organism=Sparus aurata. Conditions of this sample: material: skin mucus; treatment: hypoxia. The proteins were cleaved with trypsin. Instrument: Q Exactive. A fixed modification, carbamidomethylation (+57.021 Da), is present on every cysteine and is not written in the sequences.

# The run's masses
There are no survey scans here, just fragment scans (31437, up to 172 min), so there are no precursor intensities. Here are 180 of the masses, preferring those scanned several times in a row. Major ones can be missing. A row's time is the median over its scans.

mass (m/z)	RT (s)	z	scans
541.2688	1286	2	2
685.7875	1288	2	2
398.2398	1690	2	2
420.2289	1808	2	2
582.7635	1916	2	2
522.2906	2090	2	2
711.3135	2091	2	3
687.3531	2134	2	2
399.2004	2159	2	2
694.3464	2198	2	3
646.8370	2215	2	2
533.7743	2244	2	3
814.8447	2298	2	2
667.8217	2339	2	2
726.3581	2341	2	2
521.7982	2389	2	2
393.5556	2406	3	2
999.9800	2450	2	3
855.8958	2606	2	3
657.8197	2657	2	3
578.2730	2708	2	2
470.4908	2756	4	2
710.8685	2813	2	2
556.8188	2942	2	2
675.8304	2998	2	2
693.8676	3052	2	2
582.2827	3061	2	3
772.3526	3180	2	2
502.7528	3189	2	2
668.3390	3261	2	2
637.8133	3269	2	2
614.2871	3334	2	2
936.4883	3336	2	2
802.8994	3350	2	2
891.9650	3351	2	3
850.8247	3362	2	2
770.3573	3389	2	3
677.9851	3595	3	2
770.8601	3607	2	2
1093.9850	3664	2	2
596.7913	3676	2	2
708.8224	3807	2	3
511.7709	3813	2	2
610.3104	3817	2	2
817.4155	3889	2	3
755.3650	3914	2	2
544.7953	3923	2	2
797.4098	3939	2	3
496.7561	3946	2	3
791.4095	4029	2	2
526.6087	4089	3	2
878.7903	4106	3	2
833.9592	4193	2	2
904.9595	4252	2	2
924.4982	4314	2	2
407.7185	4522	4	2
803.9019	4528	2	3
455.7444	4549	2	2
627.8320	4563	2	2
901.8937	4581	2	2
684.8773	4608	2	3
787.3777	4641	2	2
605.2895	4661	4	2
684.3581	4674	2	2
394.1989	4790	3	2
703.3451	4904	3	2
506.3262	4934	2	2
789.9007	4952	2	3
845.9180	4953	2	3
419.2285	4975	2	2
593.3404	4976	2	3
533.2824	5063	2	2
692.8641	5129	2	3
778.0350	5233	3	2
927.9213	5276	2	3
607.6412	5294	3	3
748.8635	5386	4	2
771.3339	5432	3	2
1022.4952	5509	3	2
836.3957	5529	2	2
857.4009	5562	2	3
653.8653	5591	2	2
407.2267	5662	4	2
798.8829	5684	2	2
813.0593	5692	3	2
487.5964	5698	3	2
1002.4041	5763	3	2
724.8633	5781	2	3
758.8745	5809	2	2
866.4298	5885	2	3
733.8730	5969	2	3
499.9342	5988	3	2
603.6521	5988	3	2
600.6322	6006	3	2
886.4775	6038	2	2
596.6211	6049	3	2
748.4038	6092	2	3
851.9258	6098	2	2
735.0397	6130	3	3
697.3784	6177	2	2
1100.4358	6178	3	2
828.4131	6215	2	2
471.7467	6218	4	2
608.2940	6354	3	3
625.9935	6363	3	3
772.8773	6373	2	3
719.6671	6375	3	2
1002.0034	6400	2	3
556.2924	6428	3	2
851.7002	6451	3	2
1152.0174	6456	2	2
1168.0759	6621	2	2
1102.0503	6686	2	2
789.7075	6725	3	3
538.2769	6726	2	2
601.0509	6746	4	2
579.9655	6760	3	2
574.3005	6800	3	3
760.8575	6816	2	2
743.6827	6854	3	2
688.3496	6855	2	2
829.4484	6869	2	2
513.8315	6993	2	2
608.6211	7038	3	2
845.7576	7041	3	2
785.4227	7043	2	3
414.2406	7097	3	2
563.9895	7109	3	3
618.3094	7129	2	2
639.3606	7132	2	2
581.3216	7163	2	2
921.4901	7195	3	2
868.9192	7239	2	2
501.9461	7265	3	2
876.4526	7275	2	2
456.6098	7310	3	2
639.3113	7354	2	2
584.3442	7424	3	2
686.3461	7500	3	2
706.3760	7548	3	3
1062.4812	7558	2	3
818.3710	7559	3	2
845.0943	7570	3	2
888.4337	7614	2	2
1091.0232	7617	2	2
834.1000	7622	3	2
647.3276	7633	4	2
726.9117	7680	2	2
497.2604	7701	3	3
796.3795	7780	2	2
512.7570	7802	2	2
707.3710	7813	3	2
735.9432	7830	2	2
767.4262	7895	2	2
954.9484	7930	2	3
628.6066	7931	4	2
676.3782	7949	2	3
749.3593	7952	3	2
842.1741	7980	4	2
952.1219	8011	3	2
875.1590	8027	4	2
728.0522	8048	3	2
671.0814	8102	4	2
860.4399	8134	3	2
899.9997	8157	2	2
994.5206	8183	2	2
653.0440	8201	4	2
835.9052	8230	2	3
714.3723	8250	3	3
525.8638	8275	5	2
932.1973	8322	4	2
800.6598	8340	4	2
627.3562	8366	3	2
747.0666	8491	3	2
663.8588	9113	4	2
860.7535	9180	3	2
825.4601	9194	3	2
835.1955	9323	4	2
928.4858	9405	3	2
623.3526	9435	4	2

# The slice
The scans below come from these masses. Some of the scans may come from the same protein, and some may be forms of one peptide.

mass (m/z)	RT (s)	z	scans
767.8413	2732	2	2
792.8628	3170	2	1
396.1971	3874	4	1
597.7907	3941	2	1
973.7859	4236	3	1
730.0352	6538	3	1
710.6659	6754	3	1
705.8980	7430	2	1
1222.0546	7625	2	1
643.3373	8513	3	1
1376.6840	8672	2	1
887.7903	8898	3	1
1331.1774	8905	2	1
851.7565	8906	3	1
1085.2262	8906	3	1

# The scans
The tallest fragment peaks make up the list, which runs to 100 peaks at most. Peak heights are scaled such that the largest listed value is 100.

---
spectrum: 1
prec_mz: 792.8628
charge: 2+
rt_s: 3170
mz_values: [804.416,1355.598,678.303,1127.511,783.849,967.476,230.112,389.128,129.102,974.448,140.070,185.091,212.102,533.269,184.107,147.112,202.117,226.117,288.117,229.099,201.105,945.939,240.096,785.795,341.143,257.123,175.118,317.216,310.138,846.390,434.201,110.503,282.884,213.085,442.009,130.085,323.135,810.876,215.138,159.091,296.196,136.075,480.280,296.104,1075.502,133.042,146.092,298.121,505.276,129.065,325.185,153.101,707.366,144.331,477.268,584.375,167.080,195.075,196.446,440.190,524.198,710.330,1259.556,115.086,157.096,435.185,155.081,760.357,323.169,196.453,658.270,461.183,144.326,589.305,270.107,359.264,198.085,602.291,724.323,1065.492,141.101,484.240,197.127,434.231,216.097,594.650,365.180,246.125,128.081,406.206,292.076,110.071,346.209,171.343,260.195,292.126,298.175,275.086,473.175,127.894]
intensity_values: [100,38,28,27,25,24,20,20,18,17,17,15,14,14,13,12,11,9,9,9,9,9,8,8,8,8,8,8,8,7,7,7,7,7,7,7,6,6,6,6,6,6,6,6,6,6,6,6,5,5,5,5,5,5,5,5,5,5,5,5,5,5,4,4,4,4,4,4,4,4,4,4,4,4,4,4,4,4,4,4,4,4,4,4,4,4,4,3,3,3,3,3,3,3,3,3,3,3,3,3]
Labelled peaks: 175.118 y1 +R; 434.231 y4 +TSA; 707.366 y7 +SSV; 804.416 y8 +P; 967.476 y9 +Y; 484.240 y9^2+; 1127.511 y10 +C; 1355.598 y12 +PM; 678.303 y12^2+; 230.112 b2 +QT; 212.102 b2-H2O; 213.085 b2-NH3; 310.138 b3-NH3; 440.190 b4-H2O; 202.117 a2; 783.849 precursor-H2O^2+; 389.128 internal PMC; 435.185 internal YPSS; 133.042 imm. C(cam); 136.075 imm. Y
What it could be:
1. QTPMCYPSSVTSAR (prob. 99%)
Protein: CCR4-NOT transcription complex subunit 10 (CNOT10, A0A671U2J8)

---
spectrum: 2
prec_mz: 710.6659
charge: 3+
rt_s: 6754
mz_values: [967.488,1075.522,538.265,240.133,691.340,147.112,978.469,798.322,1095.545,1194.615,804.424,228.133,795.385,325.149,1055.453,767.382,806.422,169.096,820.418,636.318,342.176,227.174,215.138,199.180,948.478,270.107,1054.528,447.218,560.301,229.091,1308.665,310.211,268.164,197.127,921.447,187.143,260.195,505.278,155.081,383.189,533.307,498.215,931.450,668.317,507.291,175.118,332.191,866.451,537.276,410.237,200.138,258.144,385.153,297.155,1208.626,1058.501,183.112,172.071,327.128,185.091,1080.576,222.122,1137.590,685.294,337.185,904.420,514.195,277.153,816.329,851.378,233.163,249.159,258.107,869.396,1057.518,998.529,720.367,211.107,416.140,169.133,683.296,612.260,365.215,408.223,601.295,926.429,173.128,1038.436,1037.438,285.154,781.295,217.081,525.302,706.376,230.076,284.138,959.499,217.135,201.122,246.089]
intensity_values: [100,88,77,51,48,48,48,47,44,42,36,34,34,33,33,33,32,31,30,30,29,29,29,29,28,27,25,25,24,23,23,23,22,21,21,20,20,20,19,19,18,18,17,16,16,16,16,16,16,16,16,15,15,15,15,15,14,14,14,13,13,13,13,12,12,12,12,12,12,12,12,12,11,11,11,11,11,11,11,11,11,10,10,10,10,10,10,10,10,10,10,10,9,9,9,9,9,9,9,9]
Labelled peaks: 147.112 y1 +K; 260.195 y2 +L; 505.278 y4 +NM; 636.318 y5 +M; 806.422 y7 +GL; 921.447 y8 +D; 978.469 y9 +G; 1075.522 y10 +P; 538.265 y10^2+; 258.144 b2 +EK; 525.302 b5 +PAV; 869.396 b8 +DDN; 1055.453 b10 +AD; 904.420 y8-NH3; 1057.518 y10-H2O; 1058.501 y10-NH3; 240.133 b2-H2O; 337.185 b3-H2O; 169.096 b3-H2O^2+; 408.223 b4-H2O; 507.291 b5-H2O; 851.378 b8-H2O; 1038.436 b10-NH3; 230.076 internal GDG; 268.164 internal PAV; 270.107 internal DPG; 327.128 internal PGDG; 383.189 internal PAVD; 416.140 internal DDNA; 498.215 internal PAVDD; 612.260 internal PAVDDN
What it could be:
1. EKPAVDDNADPGDGLMNMLK (prob. 99%)
Protein: Calcyclin-binding protein (CACYBP, A0A671X0G5)

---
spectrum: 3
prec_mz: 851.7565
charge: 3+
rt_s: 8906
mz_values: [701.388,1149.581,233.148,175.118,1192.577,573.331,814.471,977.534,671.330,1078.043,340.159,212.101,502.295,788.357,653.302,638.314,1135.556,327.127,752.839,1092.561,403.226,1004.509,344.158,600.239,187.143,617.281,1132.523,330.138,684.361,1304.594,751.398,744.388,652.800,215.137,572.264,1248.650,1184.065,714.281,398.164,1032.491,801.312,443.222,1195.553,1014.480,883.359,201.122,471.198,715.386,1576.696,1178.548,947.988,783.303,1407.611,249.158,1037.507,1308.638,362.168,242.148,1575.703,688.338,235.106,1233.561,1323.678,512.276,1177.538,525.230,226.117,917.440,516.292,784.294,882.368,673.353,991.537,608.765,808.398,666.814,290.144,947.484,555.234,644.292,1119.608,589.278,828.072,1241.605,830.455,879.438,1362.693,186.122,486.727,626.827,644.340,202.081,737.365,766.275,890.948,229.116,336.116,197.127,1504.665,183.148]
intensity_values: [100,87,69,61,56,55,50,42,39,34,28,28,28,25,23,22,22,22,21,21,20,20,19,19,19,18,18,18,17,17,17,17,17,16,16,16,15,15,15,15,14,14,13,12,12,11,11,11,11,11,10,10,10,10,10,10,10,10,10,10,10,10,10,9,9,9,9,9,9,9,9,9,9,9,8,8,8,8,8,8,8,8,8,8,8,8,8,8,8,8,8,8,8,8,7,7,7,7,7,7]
Labelled peaks: 233.148 y2 +TI; 1132.523 y10; 202.081 b2 +NS; 330.138 b3 +Q; 443.222 b4 +L; 572.264 b5 +E; 671.330 b6 +V; 1032.491 b9 +PYT; 1195.553 b10 +Y; 1308.638 b11 +L; 215.137 y2-H2O; 555.234 b5-NH3; 1014.480 b9-H2O; 1177.538 b10-H2O; 1178.548 b10-H2O iso1
What it could be:
1. NSQLEVPYTYLIPNQMENSVTI (prob. 90%)
Protein: Si:dkey-17e16.9 (LOC115573718, A0A671WXM6)
Looks chimeric with: APNDFNLRDFNVGDYIQAVLDR [z=3] - 175.118 y1; 290.144 y2; 398.164 b4; 403.226 y3; 502.295 y4; 573.331 y5; 701.388 y6; 814.471 y7; 977.534 y8; 1092.561 y9; 1149.581 y10; 1248.650 y11; 1304.594 b11; 1362.693 y12; 1575.703 b14

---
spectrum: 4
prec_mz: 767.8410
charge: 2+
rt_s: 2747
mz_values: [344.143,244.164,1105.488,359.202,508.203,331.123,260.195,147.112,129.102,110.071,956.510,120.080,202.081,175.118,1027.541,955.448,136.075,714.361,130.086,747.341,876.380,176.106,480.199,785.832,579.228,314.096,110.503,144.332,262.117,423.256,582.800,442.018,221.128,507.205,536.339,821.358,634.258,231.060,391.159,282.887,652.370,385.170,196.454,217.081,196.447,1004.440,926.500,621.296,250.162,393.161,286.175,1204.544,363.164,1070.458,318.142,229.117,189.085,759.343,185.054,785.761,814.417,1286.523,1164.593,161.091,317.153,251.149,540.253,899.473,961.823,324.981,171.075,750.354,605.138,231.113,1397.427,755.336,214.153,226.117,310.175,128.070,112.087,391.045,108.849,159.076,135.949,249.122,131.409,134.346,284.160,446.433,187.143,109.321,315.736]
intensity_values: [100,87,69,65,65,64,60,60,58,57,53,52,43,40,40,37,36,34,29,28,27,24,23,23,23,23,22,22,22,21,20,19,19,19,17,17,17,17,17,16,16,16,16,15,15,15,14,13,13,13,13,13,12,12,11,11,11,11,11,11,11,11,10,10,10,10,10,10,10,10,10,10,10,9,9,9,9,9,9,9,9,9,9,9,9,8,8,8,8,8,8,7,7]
Labelled peaks: 175.118 y1 +R; 359.202 y3 +PS; 634.258 y5 +CD; 747.341 y6 +I; 876.380 y7 +E; 1004.440 y8 +Q; 1105.488 y9 +T; 202.081 b2 +SN; 331.123 b3 +E; 185.054 b2-NH3; 314.096 b3-NH3; 112.087 imm. R-NH3
What it could be:
1. SNEVTQEICDPSR (prob. 99%)
Protein: Mitogen-activated protein kinase kinase kinase kinase (MAP4K5, A0A671X3R1)

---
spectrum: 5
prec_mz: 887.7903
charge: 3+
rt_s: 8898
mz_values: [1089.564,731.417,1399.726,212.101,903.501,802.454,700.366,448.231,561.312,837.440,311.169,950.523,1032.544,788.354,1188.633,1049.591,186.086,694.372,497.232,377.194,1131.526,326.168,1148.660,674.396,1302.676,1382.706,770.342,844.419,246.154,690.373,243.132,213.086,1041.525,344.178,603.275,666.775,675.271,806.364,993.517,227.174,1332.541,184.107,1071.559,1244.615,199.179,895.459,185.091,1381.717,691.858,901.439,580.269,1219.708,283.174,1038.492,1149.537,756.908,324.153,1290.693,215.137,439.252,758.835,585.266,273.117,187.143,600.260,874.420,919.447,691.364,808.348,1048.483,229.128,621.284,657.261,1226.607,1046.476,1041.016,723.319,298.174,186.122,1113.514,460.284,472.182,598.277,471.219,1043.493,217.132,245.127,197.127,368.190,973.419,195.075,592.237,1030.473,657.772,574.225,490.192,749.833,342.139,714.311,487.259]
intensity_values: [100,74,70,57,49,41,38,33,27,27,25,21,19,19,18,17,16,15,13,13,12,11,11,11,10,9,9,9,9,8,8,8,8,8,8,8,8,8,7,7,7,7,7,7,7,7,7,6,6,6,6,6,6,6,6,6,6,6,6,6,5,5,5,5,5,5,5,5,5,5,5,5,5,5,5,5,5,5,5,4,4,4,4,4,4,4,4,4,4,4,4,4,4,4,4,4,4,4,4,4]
Labelled peaks: 246.154 y2 +AR; 377.194 y3 +M; 448.231 y4 +A; 561.312 y5 +I; 674.396 y6 +L; 731.417 y7 +G; 802.454 y8 +A; 903.501 y9 +T; 1032.544 y10 +E; 1089.564 y11 +G; 1188.633 y12 +V; 1302.676 y13 +N; 1399.726 y14 +P; 700.366 y14^2+; 756.908 y15^2+ +L; 186.086 b2 +GQ; 273.117 b3 +S; 592.237 b6 +SMT; 806.364 b8 +TI; 919.447 b9 +L; 1048.483 b10 +E; 1149.537 b11 +T; 229.128 y2-NH3; 1071.559 y11-H2O; 1381.717 y14-H2O; 1382.706 y14-NH3; 691.364 y14-H2O^2+; 691.858 y14-NH3^2+; 342.139 b4-H2O; 574.225 b6-H2O; 675.271 b7-H2O; 788.354 b8-H2O; 901.439 b9-H2O; 1030.473 b10-H2O; 1131.526 b11-H2O; 1244.615 b12-H2O; 184.107 internal PN-CO; 187.143 internal TI-CO; 197.127 internal TI-H2O; 199.179 internal IL-CO; 212.101 internal PN; 215.137 internal TI; 227.174 internal IL; 243.132 internal LE; 311.169 internal PNV; 326.168 internal LET-H2O; 344.178 internal LET; 368.190 internal PNVG; 497.232 internal PNVGE; 598.277 internal PNVGET
What it could be:
1. GQSSMTTILETLPNVGETAGLIAMAR (prob. 99%)
Protein: Si:dkey-17e16.9 (LOC115573718, A0A671WXM6)

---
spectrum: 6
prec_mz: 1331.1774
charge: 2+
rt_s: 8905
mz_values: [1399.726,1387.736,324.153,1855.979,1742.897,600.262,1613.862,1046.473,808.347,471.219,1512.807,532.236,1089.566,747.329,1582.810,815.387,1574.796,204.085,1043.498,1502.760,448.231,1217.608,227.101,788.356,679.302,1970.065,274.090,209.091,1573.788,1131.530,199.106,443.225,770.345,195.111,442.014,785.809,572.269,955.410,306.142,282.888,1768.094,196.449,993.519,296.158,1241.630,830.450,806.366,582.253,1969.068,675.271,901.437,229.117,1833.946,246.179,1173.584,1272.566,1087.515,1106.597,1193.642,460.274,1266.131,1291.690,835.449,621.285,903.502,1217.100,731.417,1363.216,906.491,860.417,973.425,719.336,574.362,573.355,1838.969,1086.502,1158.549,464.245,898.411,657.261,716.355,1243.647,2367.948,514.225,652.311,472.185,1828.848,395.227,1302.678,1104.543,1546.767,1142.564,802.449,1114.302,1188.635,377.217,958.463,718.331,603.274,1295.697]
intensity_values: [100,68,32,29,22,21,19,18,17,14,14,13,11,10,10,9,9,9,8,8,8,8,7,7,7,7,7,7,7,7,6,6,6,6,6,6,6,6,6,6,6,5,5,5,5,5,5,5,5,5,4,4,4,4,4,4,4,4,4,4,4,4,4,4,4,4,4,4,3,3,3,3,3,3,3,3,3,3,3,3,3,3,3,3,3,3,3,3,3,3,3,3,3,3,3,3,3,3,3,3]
Same neutral mass as scan 5, at another charge and at about the same time. Shared peaks include scan 5's y4, y7, y8, y9, y11, y12, y13 and y14.
Labelled peaks: 448.231 y4; 731.417 y7 +GLI; 802.449 y8 +A; 903.502 y9 +T; 1089.566 y11 +GE; 1188.635 y12 +V; 1302.678 y13 +N; 1399.726 y14 +P; 1512.807 y15 +L; 1613.862 y16 +T; 1742.897 y17 +E; 1855.979 y18 +L; 1969.068 y19 +I; 806.366 b8; 1838.969 y18-NH3; 675.271 b7-H2O; 788.356 b8-H2O; 901.437 b9-H2O; 1131.530 b11-H2O; 1970.065 y19 iso1
What it could be:
1. GQSSMTTILETLPNVGETAGLIAMAR (prob. 99%)
Protein: Si:dkey-17e16.9 (LOC115573718, A0A671WXM6)

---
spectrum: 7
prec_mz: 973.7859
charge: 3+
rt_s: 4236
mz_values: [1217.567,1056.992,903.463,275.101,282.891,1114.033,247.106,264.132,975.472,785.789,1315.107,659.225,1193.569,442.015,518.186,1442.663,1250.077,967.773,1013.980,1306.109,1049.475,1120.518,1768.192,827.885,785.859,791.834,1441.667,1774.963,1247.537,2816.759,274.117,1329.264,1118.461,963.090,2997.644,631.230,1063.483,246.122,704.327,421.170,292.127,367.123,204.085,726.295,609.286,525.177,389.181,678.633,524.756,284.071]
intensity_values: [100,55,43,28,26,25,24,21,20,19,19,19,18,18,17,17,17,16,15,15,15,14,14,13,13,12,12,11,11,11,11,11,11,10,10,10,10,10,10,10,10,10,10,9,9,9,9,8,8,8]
Labelled peaks: 903.463 y8; 1063.483 y9 +C; 1120.518 y10 +G; 1217.567 y11 +P; 609.286 y11^2+; 1441.667 y13 +SH; 827.885 y15^2+ +NV; 1056.992 y20^2+; 1250.077 y24^2+; 292.127 b2 +QY; 421.170 b3 +E; 274.117 b2-H2O; 275.101 b2-NH3; 518.186 b4-H2O; 1247.537 b12-H2O; 264.132 a2; 967.773 precursor-H2O^3+; 1442.663 y13 iso1
What it could be:
1. QYEDGTISSNAVNVSHPGCPPQSGYVR (prob. 90%)
Protein: StAR related lipid transfer domain containing 5 (STARD5, A0A671TSB4)

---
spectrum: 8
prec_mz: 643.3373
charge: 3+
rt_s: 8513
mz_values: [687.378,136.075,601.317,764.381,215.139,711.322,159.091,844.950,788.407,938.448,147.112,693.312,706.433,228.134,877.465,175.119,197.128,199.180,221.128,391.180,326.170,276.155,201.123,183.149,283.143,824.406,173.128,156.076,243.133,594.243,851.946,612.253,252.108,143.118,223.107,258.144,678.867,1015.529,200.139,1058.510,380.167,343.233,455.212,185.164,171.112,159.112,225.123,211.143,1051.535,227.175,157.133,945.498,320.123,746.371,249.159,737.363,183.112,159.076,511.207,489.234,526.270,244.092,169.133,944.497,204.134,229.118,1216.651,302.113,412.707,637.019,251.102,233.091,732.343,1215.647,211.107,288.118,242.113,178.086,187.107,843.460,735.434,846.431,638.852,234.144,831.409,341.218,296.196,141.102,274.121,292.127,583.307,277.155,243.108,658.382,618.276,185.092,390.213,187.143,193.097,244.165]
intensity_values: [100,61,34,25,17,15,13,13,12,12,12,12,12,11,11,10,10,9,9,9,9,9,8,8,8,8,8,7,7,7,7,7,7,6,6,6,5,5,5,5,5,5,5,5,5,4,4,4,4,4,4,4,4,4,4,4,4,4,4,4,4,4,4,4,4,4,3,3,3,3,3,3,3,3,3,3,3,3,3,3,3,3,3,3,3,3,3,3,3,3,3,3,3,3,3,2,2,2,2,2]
Labelled peaks: 147.112 y1 +K; 276.155 y2 +E; 391.180 y3 +D; 601.317 y5 +PI; 764.381 y6 +Y; 877.465 y7 +L; 252.108 b2 +NH; 380.167 b3 +Q; 511.207 b4 +M; 612.253 b5 +T; 711.322 b6 +V; 824.406 b7 +L; 412.707 b7^2+; 938.448 b8 +N; 1051.535 b9 +L; 526.270 b9^2+; 258.144 y2-H2O; 583.307 y5-H2O; 746.371 y6-H2O; 594.243 b5-H2O; 693.312 b6-H2O; 326.170 internal PID; 341.218 internal LNL; 455.212 internal PIDE; 489.234 internal YPID; 136.075 imm. Y
What it could be:
1. NHQMTVLNLLYPIDEK (prob. 99%)
Protein: Calcyclin-binding protein (CACYBP, A0A671X0G5)

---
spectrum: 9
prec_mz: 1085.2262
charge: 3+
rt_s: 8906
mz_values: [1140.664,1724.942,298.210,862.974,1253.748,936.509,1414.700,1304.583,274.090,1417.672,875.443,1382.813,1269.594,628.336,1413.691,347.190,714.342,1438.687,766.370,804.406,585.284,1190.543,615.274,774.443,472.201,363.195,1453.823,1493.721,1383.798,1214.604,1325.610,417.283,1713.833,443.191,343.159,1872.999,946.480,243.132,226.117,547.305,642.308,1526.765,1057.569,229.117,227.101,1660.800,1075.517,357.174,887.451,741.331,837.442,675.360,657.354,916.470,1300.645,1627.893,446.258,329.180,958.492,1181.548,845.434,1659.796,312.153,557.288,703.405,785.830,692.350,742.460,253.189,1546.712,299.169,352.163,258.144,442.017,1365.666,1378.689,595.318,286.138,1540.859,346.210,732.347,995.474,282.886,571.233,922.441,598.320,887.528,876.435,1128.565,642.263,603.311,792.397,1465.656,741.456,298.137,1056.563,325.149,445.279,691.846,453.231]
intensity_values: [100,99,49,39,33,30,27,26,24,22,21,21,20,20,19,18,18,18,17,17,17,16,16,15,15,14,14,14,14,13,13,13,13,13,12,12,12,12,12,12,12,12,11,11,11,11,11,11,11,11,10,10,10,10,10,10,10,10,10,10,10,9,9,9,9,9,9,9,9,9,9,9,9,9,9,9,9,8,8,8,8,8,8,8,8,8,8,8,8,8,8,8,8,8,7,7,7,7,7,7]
Labelled peaks: 347.190 y3 +EAK; 446.258 y4 +V; 547.305 y5 +T; 675.360 y6 +Q; 804.406 y7 +E; 875.443 y8 +A; 946.480 y9 +A; 1075.517 y10 +E; 1190.543 y11 +D; 1304.583 y12 +N; 1417.672 y13 +L; 1546.712 y14 +E; 1659.796 y15 +L; 1269.594 b13; 329.180 y3-H2O; 657.354 y6-H2O; 766.370 b7-H2O; 995.474 b10-H2O; 1365.666 b14-NH3; 1660.800 y15 iso1
What it could be:
1. YSGYLTVAGTAGQILVLELNDEAAEQTVEAK (prob. 90%)
Protein: LLGL scribble cell polarity complex component 2 (LLGL2, A0A671VEN7)

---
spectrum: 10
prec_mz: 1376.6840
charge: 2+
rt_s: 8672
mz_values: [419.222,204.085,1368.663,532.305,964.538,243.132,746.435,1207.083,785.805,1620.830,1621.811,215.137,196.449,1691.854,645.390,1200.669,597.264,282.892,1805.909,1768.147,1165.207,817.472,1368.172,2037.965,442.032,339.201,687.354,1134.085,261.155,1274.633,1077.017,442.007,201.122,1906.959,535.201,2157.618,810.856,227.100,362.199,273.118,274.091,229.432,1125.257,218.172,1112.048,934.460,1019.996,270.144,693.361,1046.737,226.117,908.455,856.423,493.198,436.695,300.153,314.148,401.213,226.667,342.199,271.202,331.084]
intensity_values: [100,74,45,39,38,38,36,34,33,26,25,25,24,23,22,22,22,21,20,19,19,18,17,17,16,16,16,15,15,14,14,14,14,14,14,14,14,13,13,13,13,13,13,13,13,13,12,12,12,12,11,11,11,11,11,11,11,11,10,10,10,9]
Labelled peaks: 261.155 y3 +GGK; 362.199 y4 +T; 419.222 y5 +G; 532.305 y6 +I; 645.390 y7 +L; 746.435 y8 +T; 817.472 y9 +A; 964.538 y10 +F; 1200.669 y12 +HV; 1620.830 y16; 1691.854 y17 +A; 1805.909 y18 +N; 1906.959 y19 +T; 2037.965 y20 +M; 243.132 b2 +LE; 342.199 b3 +V; 401.213 y5-H2O; 215.137 a2; 1368.172 precursor-NH3^2+; 273.118 internal TGN; 1368.663 precursor-NH3^2+ iso1
What it could be:
1. LEVTTGNMTNAGTFDHVFATLIGTGGK (prob. 99%)
Protein: Si:dkey-17e16.9 (LOC115573718, A0A671WXM6)

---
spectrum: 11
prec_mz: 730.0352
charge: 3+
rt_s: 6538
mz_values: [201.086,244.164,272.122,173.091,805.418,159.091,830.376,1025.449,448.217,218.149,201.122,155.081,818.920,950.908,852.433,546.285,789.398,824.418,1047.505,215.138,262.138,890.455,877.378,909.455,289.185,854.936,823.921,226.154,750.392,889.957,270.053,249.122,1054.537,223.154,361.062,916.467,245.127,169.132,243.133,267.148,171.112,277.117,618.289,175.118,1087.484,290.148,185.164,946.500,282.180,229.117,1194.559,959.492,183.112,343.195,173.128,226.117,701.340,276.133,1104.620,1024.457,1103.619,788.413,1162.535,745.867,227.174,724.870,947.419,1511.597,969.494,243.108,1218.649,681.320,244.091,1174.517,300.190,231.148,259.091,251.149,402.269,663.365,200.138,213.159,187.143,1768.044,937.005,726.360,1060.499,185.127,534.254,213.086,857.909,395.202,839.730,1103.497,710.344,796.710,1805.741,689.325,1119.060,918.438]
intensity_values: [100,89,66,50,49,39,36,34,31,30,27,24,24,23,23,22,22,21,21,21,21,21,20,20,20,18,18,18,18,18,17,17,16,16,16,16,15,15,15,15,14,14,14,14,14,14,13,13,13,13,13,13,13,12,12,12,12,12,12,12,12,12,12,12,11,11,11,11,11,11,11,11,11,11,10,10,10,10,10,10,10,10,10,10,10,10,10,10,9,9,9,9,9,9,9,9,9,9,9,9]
Labelled peaks: 262.138 y2 +DK; 448.217 y3 +W; 805.418 y6 +PFI; 1103.619 y9 +GLK; 1218.649 y10 +D; 724.870 y12^2+ +TE; 823.921 y14^2+ +PT; 852.433 y15^2+ +G; 909.455 y16^2+ +N; 201.086 b2 +AE; 272.122 b3 +A; 173.091 a2; 159.091 imm. W; 824.418 y14^2+ iso1; 1104.620 y9 iso1
What it could be:
1. AEAVNGPTTEDGLKPFIWDK (prob. 99%)
Protein: Phospholipase B-like (PLBD1, A0A671V976)
Looks chimeric with: KFEEFQTDLAAHEERVNEVNQLAAK [z=4] - 218.149 y2; 289.185 y3; 402.269 y4; 534.254 b4; 681.320 b5; 1025.449 b8

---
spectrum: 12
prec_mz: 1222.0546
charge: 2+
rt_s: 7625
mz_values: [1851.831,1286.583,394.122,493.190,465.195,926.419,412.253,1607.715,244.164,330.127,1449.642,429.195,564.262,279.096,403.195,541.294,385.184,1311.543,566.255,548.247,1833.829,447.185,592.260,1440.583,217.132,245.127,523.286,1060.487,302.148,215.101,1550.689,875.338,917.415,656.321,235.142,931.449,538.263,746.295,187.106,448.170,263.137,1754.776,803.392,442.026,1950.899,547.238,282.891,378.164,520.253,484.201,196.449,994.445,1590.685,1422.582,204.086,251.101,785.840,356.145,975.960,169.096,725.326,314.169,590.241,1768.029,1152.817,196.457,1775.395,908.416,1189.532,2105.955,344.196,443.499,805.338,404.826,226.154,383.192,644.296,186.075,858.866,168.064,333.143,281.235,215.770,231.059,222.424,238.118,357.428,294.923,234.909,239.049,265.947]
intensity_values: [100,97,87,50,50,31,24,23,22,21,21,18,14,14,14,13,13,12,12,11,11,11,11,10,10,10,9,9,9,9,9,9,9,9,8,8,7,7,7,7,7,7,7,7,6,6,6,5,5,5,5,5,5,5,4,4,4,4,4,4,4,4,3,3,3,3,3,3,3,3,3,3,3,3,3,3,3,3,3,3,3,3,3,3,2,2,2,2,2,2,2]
Labelled peaks: 244.164 y2 +PK; 412.253 y4 +PA; 541.294 y5 +E; 656.321 y6 +D; 803.392 y7 +F; 931.449 y8 +Q; 1060.487 y9 +E; 1189.532 y10 +E; 1286.583 y11 +P; 1449.642 y12 +Y; 725.326 y12^2+; 1550.689 y13 +T; 1607.715 y14 +G; 1754.776 y15 +F; 1851.831 y16 +P; 926.419 y16^2+; 1950.899 y17 +V; 975.960 y17^2+; 279.096 b2 +YD; 394.122 b3 +D; 493.190 b4 +V; 592.260 b5 +V; 994.445 b9; 226.154 y2-H2O; 523.286 y5-H2O; 1590.685 y14-NH3; 1833.829 y16-H2O; 917.415 y16-H2O^2+; 251.101 a2; 465.195 a4; 564.262 a5; 169.096 internal PA; 187.106 internal DV-CO; 215.101 internal DV; 217.132 internal PF-CO; 231.059 internal DD; 245.127 internal PF; 302.148 internal PFG; 314.169 internal DVV; 330.127 internal DDV; 344.196 internal VPF; 356.145 internal PEE; 403.195 internal PFGT; 429.195 internal DDVV; 484.201 internal PEEQ; 566.255 internal PFGTY; 746.295 internal PEEQFD
What it could be:
1. YDDVVPFGTYPEEQFDEPAPK (prob. 99%)
Protein: Si:dkey-17e16.9 (LOC115573718, A0A671WXM6)

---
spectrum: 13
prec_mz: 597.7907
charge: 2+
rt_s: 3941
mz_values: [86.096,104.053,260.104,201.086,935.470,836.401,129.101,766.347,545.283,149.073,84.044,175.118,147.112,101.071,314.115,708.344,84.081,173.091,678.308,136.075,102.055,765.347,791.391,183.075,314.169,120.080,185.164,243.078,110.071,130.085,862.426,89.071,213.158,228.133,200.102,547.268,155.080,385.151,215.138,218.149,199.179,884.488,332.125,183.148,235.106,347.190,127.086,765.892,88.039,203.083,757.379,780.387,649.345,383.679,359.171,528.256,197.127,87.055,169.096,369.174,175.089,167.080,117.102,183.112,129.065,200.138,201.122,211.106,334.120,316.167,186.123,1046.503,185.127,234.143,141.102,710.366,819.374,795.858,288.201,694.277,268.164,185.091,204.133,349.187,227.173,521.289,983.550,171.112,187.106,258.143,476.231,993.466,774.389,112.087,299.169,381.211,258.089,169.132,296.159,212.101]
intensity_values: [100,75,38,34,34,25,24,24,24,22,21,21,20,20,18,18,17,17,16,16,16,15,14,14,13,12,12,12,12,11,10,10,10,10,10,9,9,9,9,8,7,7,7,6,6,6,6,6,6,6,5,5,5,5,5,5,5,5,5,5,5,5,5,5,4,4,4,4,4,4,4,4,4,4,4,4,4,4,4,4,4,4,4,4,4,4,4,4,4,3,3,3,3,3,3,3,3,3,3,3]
Labelled peaks: 175.118 y1 +R; 288.201 y2 +I; 545.283 y4 +PC; 708.344 y5 +Y; 836.401 y6 +Q; 935.470 y7 +V; 260.104 b2 +MQ; 359.171 b3 +V; 528.256 y4-NH3; 819.374 y6-NH3; 1046.503 y8-NH3; 243.078 b2-NH3; 84.044 imm. Q-NH3; 86.096 imm. L/I; 101.071 imm. Q; 104.053 imm. M; 112.087 imm. R-NH3; 136.075 imm. Y
What it could be:
1. MQVQYPCIR (prob. 99%)
Protein: LLGL scribble cell polarity complex component 2 (LLGL2, A0A671VEN7)

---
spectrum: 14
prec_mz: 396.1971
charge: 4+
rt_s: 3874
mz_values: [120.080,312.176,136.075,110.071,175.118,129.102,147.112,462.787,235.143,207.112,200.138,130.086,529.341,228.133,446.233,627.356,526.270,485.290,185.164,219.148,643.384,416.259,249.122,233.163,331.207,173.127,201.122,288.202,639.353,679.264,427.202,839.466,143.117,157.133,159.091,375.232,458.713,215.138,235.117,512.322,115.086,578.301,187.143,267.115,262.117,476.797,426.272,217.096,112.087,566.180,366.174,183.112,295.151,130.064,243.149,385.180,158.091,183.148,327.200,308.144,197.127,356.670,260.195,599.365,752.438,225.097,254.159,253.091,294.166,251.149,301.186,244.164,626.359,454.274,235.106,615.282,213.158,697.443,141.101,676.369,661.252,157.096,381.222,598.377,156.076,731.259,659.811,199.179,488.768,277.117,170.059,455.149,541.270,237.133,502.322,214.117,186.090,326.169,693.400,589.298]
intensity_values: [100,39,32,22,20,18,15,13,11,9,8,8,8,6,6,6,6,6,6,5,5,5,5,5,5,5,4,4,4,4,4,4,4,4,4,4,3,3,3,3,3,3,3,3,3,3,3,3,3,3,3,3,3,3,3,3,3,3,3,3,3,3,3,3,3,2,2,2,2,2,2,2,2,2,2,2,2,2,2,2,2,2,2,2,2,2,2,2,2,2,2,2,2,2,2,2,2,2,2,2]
Labelled peaks: 175.118 y1 +R; 312.176 y2 +H; 427.202 y3 +D; 526.270 y4 +V; 639.353 y5 +L; 752.438 y6 +L; 839.466 y7 +S; 488.768 y8^2+ +H; 158.091 y1-NH3; 294.166 y2-H2O; 295.151 y2-NH3; 219.148 a2; 455.149 internal DDHS; 110.071 imm. H; 112.087 imm. R-NH3; 120.080 imm. F
What it could be:
1. VFEDDHSLLVDHR (prob. 99%)
Protein: Si:dkey-17e16.9 (LOC115573718, A0A671WXM6)

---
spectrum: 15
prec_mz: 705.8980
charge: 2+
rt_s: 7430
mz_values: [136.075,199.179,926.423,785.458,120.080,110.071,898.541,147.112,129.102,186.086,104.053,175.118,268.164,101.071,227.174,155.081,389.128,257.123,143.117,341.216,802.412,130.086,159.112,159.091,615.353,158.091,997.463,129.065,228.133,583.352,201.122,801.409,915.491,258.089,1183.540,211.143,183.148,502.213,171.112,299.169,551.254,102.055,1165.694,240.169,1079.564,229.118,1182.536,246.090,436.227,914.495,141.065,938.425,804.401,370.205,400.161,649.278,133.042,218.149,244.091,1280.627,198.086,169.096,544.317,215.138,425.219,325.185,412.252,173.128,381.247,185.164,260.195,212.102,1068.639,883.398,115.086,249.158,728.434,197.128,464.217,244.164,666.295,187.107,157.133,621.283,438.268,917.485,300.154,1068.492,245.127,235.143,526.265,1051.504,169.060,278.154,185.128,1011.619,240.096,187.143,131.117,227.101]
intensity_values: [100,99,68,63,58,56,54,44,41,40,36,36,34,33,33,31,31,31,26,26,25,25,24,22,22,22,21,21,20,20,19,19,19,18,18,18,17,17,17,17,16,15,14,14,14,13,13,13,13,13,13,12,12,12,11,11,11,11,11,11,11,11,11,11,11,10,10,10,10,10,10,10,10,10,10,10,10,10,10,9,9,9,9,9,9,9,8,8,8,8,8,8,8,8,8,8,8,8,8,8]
Labelled peaks: 175.118 y1 +R; 544.317 y4 +LQQ; 615.353 y5 +A; 728.434 y6 +L; 785.458 y7 +G; 898.541 y8 +L; 1011.619 y9 +I; 1068.639 y10 +G; 1165.694 y11 +P; 583.352 y11^2+; 246.090 b2 +MN; 400.161 b4 +PG; 158.091 y1-NH3; 101.071 imm. Q; 104.053 imm. M
What it could be:
1. MNPGILGLALQQR (prob. 99%)
Protein: Transcriptional coactivator YAP1-like (LOC115594259, A0A671WMR2)

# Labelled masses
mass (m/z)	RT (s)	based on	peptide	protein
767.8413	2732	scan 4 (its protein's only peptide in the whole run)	SNEVTQEICDPSR	MAP4K5 (rests on one peptide)
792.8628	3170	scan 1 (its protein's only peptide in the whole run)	QTPMCYPSSVTSAR	CNOT10 (rests on one peptide)
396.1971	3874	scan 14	VFEDDHSLLVDHR	Si:dkey-17e16.9 (A0A671WXM6)
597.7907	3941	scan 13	MQVQYPCIR	LLGL2
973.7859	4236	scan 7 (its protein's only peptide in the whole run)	QYEDGTISSNAVNVSHPGCPPQSGYVR	STARD5 (rests on one peptide)
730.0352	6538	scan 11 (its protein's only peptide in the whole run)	AEAVNGPTTEDGLKPFIWDK	PLBD1 (rests on one peptide)
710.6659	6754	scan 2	EKPAVDDNADPGDGLMNMLK	CACYBP
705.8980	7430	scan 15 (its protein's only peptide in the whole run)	MNPGILGLALQQR	Transcriptional coactivator YAP1-like (A0A671WMR2) (rests on one peptide)
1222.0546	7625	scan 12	YDDVVPFGTYPEEQFDEPAPK	Si:dkey-17e16.9 (A0A671WXM6)
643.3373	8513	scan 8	NHQMTVLNLLYPIDEK	CACYBP
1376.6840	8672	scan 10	LEVTTGNMTNAGTFDHVFATLIGTGGK	Si:dkey-17e16.9 (A0A671WXM6)
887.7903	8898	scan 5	GQSSMTTILETLPNVGETAGLIAMAR	Si:dkey-17e16.9 (A0A671WXM6)
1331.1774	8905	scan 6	GQSSMTTILETLPNVGETAGLIAMAR	Si:dkey-17e16.9 (A0A671WXM6)
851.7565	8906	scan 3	NSQLEVPYTYLIPNQMENSVTI	Si:dkey-17e16.9 (A0A671WXM6)
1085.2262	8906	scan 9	YSGYLTVAGTAGQILVLELNDEAAEQTVEAK	LLGL2

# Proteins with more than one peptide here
- Scans 2 and 8: 2 peptides of Calcyclin-binding protein (CACYBP, A0A671X0G5). These scans cover residues 122-137 and 174-193 of its 227 residues.
- Scans 3, 5, 6, 10, 12 and 14: 5 peptides of Si:dkey-17e16.9 (LOC115573718, A0A671WXM6). These scans cover residues 6-32, 113-125, 540-565, 571-591 and 612-633 of its 633 residues.
- Scans 9 and 13: 2 peptides of LLGL scribble cell polarity complex component 2 (LLGL2, A0A671VEN7). These scans cover residues 513-543 and 879-887 of its 1007 residues.